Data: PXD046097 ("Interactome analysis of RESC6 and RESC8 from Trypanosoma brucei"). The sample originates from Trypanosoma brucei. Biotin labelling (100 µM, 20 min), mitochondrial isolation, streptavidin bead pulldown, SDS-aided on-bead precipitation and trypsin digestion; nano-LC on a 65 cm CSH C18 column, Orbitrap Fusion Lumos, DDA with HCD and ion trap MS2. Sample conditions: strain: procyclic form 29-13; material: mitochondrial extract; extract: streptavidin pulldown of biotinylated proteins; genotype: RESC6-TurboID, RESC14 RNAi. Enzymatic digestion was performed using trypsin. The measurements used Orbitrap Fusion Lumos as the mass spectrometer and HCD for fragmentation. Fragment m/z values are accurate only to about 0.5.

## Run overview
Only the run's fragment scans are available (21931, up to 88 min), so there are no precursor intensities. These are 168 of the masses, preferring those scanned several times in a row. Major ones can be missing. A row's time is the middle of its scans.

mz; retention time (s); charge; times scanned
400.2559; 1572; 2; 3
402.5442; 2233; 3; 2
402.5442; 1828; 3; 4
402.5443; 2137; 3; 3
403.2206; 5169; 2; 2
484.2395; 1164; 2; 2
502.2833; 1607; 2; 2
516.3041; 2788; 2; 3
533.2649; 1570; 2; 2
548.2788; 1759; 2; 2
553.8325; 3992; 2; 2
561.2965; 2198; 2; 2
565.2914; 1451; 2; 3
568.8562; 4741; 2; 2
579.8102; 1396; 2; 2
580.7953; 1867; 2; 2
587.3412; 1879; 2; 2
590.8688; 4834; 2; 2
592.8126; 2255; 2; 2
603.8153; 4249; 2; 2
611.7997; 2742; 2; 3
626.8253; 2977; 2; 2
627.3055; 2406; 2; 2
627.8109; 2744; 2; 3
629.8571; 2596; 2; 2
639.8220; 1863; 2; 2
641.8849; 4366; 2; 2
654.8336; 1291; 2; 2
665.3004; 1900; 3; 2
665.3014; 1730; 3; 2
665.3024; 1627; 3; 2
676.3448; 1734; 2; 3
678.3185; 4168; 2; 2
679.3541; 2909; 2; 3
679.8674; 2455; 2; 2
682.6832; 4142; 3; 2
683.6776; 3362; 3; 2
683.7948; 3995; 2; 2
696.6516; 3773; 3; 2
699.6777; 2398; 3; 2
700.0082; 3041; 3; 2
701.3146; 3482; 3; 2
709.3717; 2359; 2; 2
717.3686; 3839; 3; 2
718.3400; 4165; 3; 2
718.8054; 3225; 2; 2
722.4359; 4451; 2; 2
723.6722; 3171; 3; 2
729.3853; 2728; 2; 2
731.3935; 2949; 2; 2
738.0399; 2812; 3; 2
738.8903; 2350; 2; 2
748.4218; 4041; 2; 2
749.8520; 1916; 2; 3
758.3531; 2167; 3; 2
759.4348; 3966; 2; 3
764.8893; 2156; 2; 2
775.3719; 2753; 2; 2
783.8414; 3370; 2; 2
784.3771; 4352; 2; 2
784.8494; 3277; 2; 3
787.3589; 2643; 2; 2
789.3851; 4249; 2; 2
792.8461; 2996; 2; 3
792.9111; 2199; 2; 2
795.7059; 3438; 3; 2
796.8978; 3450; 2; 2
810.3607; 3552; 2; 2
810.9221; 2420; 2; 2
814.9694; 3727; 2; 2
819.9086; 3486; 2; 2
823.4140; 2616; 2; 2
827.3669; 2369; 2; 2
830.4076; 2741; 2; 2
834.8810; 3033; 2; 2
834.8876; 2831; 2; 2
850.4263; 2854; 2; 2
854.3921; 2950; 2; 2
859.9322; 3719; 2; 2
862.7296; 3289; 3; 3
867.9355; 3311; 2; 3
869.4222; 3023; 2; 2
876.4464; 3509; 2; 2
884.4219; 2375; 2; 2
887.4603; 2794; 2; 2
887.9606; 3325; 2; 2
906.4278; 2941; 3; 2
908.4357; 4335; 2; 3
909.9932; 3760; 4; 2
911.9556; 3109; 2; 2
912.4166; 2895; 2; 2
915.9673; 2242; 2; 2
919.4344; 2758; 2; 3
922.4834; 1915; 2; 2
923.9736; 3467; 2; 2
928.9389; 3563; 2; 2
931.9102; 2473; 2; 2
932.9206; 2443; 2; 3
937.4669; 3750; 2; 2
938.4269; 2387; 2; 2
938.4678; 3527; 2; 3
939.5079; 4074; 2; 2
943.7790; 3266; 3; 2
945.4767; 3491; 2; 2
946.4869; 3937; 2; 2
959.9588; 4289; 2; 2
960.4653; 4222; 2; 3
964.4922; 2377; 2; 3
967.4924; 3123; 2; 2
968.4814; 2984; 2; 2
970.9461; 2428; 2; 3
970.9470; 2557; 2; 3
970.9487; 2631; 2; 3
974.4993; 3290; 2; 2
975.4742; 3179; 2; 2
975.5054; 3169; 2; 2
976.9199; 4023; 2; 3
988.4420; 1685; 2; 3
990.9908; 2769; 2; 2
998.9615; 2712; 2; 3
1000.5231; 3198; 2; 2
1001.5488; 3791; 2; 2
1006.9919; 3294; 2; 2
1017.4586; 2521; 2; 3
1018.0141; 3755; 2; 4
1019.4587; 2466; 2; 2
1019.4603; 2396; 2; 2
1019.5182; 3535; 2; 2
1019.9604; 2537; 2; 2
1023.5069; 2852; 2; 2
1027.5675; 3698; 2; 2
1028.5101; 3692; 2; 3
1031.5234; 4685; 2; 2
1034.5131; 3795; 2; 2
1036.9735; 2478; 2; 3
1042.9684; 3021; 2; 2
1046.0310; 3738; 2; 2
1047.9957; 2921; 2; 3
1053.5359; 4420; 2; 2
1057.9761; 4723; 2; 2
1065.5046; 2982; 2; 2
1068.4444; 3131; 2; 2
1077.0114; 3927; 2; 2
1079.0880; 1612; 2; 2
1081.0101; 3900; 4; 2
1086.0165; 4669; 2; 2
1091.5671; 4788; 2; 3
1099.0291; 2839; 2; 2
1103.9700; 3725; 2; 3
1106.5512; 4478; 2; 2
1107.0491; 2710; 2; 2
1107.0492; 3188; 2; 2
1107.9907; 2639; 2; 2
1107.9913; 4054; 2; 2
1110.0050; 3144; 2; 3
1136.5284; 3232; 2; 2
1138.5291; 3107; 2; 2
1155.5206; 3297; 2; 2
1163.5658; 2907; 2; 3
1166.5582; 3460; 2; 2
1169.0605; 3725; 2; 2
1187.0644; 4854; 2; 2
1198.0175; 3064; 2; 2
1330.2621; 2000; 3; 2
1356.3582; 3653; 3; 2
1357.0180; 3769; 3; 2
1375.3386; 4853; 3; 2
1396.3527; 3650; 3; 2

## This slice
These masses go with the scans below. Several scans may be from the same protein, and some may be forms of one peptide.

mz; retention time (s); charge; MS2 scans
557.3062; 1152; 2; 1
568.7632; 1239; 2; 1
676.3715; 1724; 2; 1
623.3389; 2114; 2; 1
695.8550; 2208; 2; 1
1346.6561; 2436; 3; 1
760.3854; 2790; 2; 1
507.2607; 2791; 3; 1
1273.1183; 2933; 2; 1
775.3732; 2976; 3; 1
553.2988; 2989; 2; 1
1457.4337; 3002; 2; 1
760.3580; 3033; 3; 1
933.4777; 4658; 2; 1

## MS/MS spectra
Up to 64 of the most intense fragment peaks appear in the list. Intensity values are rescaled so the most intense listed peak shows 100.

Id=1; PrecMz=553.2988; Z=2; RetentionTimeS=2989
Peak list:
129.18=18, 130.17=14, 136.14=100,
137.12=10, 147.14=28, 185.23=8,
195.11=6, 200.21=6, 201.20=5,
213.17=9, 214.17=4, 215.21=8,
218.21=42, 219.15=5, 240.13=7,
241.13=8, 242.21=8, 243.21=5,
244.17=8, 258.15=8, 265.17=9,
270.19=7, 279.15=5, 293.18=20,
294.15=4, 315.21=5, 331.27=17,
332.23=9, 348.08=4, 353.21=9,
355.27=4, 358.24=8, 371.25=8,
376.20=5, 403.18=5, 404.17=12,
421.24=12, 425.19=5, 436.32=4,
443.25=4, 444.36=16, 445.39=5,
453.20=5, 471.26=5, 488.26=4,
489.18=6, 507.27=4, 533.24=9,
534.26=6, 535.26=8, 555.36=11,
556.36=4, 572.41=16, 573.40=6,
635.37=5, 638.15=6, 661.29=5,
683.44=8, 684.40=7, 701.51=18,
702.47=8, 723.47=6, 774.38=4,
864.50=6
Annotation:
147.14 y1
218.21 y2
635.37 y6
358.24 b3
774.38 b7
129.18 y1-18
200.21 y2-18
315.21 y3-17
453.20 b4-18
215.21 a2
443.25 a4
Candidate: LEDIFGVNAK, 0.99
From: Methyltransferase (Tb11.02.2710, Q385R2)

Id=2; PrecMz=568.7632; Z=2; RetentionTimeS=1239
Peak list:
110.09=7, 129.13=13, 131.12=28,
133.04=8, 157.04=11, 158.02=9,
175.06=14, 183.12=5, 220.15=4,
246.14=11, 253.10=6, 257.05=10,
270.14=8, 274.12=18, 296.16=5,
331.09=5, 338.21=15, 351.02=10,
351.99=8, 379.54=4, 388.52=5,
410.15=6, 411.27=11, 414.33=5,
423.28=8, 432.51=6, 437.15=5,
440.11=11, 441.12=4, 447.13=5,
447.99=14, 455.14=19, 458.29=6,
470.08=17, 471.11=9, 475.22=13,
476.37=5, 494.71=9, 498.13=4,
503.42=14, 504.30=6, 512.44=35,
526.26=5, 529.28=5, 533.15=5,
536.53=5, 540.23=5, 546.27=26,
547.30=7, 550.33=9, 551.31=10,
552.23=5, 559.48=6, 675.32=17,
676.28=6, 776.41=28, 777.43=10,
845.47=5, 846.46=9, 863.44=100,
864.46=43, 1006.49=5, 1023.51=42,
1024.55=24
Annotation:
175.06 y1
338.21 y2
475.22 y3
546.27 y4
675.32 y5
776.41 y6
863.44 y7
1023.51 y8
512.44 y8(2+)
274.12 b2
157.04 y1-18
458.29 y3-17
529.28 y4-17
845.47 y7-18
846.46 y7-17
1006.49 y8-17
257.05 b2-17
246.14 a2
110.09 imm. H
476.37 y3 13C
547.30 y4 13C
676.28 y5 13C
777.43 y6 13C
864.46 y7 13C
1024.55 y8 13C
Candidate: IC[+57.0215]STEAHYR, 0.99
From: Methyltransferase (Tb11.02.2710, Q385R2)

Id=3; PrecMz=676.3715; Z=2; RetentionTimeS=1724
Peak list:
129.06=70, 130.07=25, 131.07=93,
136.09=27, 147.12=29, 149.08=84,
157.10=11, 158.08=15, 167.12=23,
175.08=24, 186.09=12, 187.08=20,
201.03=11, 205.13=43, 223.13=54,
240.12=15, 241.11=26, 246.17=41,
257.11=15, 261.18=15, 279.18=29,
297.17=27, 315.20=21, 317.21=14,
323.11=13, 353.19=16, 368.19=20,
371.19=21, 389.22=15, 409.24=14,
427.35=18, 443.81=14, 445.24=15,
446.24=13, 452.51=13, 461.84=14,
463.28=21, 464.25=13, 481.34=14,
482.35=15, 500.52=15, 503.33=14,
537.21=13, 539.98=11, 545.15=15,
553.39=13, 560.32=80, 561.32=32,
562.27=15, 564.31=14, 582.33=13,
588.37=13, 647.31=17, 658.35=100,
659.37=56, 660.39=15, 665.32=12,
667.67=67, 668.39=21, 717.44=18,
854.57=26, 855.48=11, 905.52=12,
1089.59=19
Annotation:
147.12 y1
246.17 y2
317.21 y3
588.37 y6
717.44 y7
854.57 y8
257.11 b2
129.06 y1-18
240.12 b2-17
368.19 b3-17
481.34 b4-17
1089.59 b10-17
667.67 precursor-18(2+)
855.48 y8 13C
Candidate: QQQLHEASLAVK, 0.99
From: Methyltransferase (Tb11.02.2710, Q385R2)

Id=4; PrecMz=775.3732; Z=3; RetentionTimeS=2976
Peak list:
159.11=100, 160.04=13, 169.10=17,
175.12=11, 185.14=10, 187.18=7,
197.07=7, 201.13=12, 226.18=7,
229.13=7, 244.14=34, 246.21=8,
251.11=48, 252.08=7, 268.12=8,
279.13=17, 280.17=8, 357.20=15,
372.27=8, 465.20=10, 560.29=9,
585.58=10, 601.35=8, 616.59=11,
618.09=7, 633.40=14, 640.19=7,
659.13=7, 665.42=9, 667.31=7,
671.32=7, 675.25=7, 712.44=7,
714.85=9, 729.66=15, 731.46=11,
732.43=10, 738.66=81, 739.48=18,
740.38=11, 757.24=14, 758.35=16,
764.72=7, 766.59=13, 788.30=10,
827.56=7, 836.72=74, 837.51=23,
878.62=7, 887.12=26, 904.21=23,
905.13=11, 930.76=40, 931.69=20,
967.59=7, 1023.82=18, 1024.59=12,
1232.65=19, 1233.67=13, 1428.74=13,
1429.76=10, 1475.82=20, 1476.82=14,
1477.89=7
Annotation:
244.14 y2
372.27 y3
1475.82 y12
738.66 y12(2+)
788.30 y13(2+)
836.72 y14(2+)
887.12 y15(2+)
930.76 y16(2+)
1023.82 y17(2+)
279.13 b2
465.20 b3
226.18 y2-18
827.56 y14-18(2+)
251.11 a2
159.11 imm. W
1476.82 y12 13C
Candidate: DYWSTPVPWADREYGEKPK, 0.99
From: Uncharacterized protein (Tb04.2H8.690, Q583Y4)

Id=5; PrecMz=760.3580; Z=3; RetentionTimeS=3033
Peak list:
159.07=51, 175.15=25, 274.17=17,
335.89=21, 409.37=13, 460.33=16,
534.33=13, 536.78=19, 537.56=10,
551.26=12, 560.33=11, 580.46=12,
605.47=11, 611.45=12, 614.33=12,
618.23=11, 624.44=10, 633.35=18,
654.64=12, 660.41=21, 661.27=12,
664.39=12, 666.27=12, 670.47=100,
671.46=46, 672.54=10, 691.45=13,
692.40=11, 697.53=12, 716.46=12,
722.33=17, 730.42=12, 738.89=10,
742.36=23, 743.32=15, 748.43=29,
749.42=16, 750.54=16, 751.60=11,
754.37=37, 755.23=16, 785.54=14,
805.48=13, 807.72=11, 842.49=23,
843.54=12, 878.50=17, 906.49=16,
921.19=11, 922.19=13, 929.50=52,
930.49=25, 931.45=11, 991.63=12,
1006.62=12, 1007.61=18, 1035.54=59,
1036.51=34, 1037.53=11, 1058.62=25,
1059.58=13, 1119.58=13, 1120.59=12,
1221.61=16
Annotation:
175.15 y1
274.17 y2
460.33 y4
670.47 y6
335.89 y6(2+)
785.54 y7
842.49 y8
929.50 y9
534.33 b4
633.35 b5
748.43 b6
805.48 b7
906.49 b8
1035.54 b9
1221.61 b10
611.45 b10(2+)
730.42 b6-18
738.89 b13-18(2+)
878.50 a8
1058.62 y10 or y19(2+)
754.37 precursor-18(3+)
159.07 imm. W
671.46 y6 13C
749.42 b6 13C
843.54 y8 13C
930.49 y9 13C
1036.51 b9 13C
Candidate: YRDVVDGTEWESGDPLGEVR, 0.99
From: Methyltransferase (Tb11.02.2710, Q385R2)

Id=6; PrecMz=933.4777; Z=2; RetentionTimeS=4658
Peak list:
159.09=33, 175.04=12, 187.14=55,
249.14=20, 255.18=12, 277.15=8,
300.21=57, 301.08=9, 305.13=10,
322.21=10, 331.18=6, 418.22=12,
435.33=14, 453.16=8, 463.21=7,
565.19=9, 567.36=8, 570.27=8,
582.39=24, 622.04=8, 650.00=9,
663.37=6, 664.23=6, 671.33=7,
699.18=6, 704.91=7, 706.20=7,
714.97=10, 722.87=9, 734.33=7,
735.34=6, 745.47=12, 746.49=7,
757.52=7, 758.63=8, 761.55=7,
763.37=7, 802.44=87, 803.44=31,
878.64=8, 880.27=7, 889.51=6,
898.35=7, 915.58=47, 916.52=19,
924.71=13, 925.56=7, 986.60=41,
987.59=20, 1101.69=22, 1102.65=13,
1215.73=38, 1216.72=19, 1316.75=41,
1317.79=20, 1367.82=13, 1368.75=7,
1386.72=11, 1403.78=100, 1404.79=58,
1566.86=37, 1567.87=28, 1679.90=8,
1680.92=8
Annotation:
175.04 y1
322.21 y2
435.33 y3
582.39 y4
745.47 y5
802.44 y6
915.58 y7
986.60 y8
1101.69 y9
1215.73 y10
1316.75 y11
1403.78 y12
1566.86 y13
1679.90 y14
187.14 b2
300.21 b3
463.21 b4
305.13 y2-17
418.22 y3-17
650.00 y11-18(2+)
1386.72 y12-17
159.09 a2
924.71 precursor-18(2+)
746.49 y5 13C
803.44 y6 13C
916.52 y7 13C
987.59 y8 13C
1102.65 y9 13C
1216.72 y10 13C
1317.79 y11 13C
1404.79 y12 13C
1567.87 y13 13C
1680.92 y14 13C
Candidate: SVLYSTNDAIGYFLFR, 0.99
From: Methyltransferase (Tb11.02.2710, Q385R2)

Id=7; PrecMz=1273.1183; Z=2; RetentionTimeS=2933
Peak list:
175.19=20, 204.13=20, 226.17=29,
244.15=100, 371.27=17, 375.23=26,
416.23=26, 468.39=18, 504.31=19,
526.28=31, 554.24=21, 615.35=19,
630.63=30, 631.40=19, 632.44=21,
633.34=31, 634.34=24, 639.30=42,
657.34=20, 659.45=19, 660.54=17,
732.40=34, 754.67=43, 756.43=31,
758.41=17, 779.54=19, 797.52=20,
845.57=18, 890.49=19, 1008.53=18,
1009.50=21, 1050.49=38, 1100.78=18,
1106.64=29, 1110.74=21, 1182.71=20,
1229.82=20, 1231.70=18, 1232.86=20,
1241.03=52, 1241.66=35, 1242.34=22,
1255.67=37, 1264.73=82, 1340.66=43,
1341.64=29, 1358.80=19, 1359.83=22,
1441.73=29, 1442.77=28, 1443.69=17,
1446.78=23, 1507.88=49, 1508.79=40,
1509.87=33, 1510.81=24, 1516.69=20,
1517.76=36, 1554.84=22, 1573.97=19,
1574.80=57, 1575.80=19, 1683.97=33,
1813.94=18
Annotation:
244.15 y2
375.23 y3
504.31 y4
632.44 y5
732.40 b6
1100.78 b10
1229.82 b11
1358.80 b12
1516.69 b14
1573.97 b15
226.17 y2-18
1340.66 b12-18
615.35 y5-17 or b11(2+)
Candidate: AVFEERPATVEESAGPLEQEMPK via the M+1 peak, 0.30; alternatively AVFEERPATVEESAGPLEQ[+0.9840]EMPK, 0.05; alternatively other, 0.65
From: Uncharacterized protein (Tb04.2H8.690, Q583Y4), if the peptide is right

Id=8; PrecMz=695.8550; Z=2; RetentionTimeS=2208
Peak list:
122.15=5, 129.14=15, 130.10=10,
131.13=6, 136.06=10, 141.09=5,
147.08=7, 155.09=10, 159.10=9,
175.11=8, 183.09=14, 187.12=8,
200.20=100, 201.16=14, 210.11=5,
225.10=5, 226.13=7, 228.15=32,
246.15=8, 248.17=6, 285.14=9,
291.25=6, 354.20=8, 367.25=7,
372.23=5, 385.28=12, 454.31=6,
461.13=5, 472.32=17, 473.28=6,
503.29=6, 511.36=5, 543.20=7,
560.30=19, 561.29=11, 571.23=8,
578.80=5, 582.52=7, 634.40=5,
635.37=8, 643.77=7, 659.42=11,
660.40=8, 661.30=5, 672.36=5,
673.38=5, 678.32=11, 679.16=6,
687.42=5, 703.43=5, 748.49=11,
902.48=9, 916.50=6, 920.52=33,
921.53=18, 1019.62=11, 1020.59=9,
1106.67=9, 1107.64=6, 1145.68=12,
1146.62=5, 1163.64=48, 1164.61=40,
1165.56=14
Annotation:
147.08 y1
248.17 y2
385.28 y3
472.32 y4
635.37 y5
748.49 y6
920.52 y8
1019.62 y9
1106.67 y10
1163.64 y11
582.52 y11(2+)
228.15 b2
285.14 b3
372.23 b4
129.14 y1-18
367.25 y3-18
1145.68 y11-18
210.11 b2-18
354.20 b4-18
511.36 b6-17
200.20 a2
902.48 b9-17 or y8-18
136.06 imm. Y
473.28 y4 13C
921.53 y8 13C
1107.64 y10 13C
1164.61 y11 13C
Candidate: NIGSVGDLYSHTK, 0.99
From: Uncharacterized protein (Tb04.2H8.690, Q583Y4)

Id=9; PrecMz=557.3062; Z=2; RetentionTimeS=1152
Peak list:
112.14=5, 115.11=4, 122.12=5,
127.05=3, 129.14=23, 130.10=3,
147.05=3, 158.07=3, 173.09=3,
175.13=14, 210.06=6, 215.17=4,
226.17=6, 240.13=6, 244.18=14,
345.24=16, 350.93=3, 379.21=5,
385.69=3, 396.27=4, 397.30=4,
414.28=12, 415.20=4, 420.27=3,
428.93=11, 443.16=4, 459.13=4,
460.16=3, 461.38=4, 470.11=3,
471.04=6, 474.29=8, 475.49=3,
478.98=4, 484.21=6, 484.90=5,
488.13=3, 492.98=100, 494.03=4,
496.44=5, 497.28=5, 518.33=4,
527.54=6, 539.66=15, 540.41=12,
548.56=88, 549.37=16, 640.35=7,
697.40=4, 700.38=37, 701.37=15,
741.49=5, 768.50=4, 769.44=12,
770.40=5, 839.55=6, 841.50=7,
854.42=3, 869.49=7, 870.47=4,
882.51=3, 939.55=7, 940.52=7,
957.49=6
Annotation:
175.13 y1
345.24 y3
474.29 y4
700.38 y6
428.93 y7(2+)
492.98 y8(2+)
414.28 b3
640.35 b5
769.44 b6
882.51 b7
939.55 b8
158.07 y1-17
215.17 y2-17
839.55 y7-17
240.13 b2-18
396.27 b3-18
548.56 precursor-18(2+)
415.20 b3 13C
475.49 y4 13C
701.37 y6 13C
770.40 b6 13C
Candidate: EKRPEEIGR, 0.99
From: Uncharacterized protein (Tb04.2H8.690, Q583Y4)

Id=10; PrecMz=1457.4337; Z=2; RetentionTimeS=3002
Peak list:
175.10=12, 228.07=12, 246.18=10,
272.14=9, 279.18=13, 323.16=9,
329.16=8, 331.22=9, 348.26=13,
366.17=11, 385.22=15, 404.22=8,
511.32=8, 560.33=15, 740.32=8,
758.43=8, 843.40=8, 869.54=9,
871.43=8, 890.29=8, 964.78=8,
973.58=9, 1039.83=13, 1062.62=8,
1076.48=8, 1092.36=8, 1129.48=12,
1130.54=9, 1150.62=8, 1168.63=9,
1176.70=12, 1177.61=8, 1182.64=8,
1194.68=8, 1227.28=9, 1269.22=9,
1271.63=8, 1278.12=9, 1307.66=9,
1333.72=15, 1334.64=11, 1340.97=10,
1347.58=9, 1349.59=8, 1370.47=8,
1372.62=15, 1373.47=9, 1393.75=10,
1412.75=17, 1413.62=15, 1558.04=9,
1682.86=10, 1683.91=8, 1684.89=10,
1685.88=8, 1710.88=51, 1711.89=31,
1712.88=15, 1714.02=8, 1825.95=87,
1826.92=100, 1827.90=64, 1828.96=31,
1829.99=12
Annotation: no assignments
Candidate: unassigned

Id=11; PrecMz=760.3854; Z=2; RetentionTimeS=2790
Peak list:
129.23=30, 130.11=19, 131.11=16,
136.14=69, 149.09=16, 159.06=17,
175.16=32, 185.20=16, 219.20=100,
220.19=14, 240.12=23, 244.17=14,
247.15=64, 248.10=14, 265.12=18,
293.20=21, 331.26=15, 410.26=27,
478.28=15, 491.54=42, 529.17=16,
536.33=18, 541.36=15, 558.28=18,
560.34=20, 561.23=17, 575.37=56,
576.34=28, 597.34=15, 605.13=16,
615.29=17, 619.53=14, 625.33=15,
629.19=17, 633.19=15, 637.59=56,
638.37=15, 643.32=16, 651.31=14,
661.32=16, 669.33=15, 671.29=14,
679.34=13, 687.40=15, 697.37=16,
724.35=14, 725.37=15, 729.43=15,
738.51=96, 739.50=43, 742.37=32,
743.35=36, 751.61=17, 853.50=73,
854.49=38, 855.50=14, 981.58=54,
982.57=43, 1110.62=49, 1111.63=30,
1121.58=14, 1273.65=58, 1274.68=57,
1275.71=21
Annotation:
175.16 y1
331.26 y3
478.28 y4
575.37 y5
738.51 y6
853.50 y7
981.58 y8
491.54 y8(2+)
1110.62 y9
1273.65 y10
637.59 y10(2+)
247.15 b2
410.26 b3
558.28 y5-17
219.20 a2
751.61 precursor-18(2+)
136.14 imm. Y
576.34 y5 13C
739.50 y6 13C
854.49 y7 13C
982.57 y8 13C
1111.63 y9 13C
1274.68 y10 13C
Candidate: FVYEKDYPFGVR, 0.99
From: Uncharacterized protein (Tb04.2H8.690, Q583Y4)

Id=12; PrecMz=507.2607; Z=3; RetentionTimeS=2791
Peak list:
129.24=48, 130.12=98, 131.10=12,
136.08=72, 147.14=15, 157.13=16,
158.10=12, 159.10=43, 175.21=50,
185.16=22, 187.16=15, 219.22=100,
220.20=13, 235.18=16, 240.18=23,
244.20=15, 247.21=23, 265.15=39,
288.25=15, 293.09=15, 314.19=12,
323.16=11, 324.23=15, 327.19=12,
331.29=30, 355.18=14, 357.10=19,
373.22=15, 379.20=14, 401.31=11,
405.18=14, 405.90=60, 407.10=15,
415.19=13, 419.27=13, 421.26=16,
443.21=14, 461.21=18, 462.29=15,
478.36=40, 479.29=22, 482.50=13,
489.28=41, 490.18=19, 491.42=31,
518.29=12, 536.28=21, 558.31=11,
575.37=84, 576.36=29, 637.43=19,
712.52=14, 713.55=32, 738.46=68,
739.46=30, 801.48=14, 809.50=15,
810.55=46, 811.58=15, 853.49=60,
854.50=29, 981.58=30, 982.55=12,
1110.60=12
Same neutral mass as scan 11, in a different charge state and at about the same time. Shared peaks include scan 11's y4, y5, y6, y7, y8, y8(2+), y9 and y10(2+).
Annotation:
175.21 y1
331.29 y3
478.36 y4
575.37 y5
288.25 y5(2+)
738.46 y6
853.49 y7
981.58 y8
491.42 y8(2+)
1110.60 y9
637.43 y10(2+)
247.21 b2
157.13 y1-18
482.50 y8-18(2+)
219.22 a2
136.08 imm. Y
576.36 y5 13C
739.46 y6 13C
854.50 y7 13C
982.55 y8 13C
Candidate: FVYEKDYPFGVR, 0.99
From: Uncharacterized protein (Tb04.2H8.690, Q583Y4)

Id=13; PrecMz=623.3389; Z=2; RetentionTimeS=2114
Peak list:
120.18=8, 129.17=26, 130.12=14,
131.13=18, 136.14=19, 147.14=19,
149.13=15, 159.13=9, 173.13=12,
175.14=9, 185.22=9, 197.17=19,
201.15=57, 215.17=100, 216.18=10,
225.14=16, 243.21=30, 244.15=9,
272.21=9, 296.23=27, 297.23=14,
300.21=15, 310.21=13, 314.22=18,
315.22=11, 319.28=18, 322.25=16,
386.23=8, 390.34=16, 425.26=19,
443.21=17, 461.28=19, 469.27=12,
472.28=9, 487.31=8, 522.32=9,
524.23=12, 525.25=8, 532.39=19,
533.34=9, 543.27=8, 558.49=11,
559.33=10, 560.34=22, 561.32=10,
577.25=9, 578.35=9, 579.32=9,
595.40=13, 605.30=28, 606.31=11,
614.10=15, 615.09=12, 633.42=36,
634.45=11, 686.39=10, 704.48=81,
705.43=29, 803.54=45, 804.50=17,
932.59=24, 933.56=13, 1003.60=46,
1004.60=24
Annotation:
147.14 y1
319.28 y3
390.34 y4
461.28 y5
532.39 y6
633.42 y7
704.48 y8
803.54 y9
932.59 y10
1003.60 y11
243.21 b2
314.22 b3
443.21 b4
129.17 y1-18
201.15 y2-17
225.14 b2-18
296.23 b3-18
425.26 b4-18
595.40 b6-18
215.17 a2
533.34 y6 13C
634.45 y7 13C
705.43 y8 13C
804.50 y9 13C
933.56 y10 13C
1004.60 y11 13C
Candidate: EIAEVATAAATAK, 0.99
From: Methyltransferase (Tb11.02.2710, Q385R2)

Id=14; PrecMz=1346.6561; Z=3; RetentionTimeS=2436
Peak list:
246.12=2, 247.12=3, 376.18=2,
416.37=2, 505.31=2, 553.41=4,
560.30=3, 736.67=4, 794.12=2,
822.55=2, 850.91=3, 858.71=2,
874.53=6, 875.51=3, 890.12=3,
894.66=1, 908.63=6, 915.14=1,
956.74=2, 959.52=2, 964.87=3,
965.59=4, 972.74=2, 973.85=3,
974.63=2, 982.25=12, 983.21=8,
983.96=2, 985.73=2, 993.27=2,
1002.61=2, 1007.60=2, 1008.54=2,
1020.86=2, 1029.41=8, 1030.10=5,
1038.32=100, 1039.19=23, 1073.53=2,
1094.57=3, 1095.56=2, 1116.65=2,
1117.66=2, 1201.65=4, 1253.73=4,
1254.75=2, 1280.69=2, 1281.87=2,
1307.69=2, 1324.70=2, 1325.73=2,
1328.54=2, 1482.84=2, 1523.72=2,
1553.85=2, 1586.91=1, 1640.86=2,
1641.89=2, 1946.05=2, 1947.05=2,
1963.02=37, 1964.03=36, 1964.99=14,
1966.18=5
Annotation: no assignments
Candidate: none found

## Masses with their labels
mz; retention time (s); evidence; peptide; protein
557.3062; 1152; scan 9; EKRPEEIGR; Tb04.2H8.690
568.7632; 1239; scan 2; IC[+57.0215]STEAHYR; Methyltransferase (Q385R2)
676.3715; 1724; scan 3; QQQLHEASLAVK; Methyltransferase (Q385R2)
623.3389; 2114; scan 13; EIAEVATAAATAK; Methyltransferase (Q385R2)
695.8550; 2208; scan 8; NIGSVGDLYSHTK; Tb04.2H8.690
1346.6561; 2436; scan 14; unlabelled; -
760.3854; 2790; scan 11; FVYEKDYPFGVR; Tb04.2H8.690
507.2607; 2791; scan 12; FVYEKDYPFGVR; Tb04.2H8.690
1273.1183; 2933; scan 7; AVFEERPATVEESAGPLEQEMPK via the M+1 peak (only a guess); Tb04.2H8.690, if the peptide is right
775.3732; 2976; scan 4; DYWSTPVPWADREYGEKPK; Tb04.2H8.690
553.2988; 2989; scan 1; LEDIFGVNAK; Methyltransferase (Q385R2)
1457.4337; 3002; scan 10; unlabelled; -
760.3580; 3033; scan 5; YRDVVDGTEWESGDPLGEVR; Methyltransferase (Q385R2)
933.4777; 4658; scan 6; SVLYSTNDAIGYFLFR; Methyltransferase (Q385R2)

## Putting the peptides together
- Scans 1, 2, 3, 5, 6 and 13: 6 peptides of Methyltransferase (Tb11.02.2710, Q385R2). These scans cover residues 245-260, 379-391, 403-422, 613-621, 678-689 and 960-969 of its 1041 residues.
- Scans 4, 8, 9, 11 and 12: 4 peptides of Uncharacterized protein (Tb04.2H8.690, Q583Y4). These scans cover residues 43-61, 346-357, 401-409 and 436-448 of its 448 residues. Scan 7 may belong here too.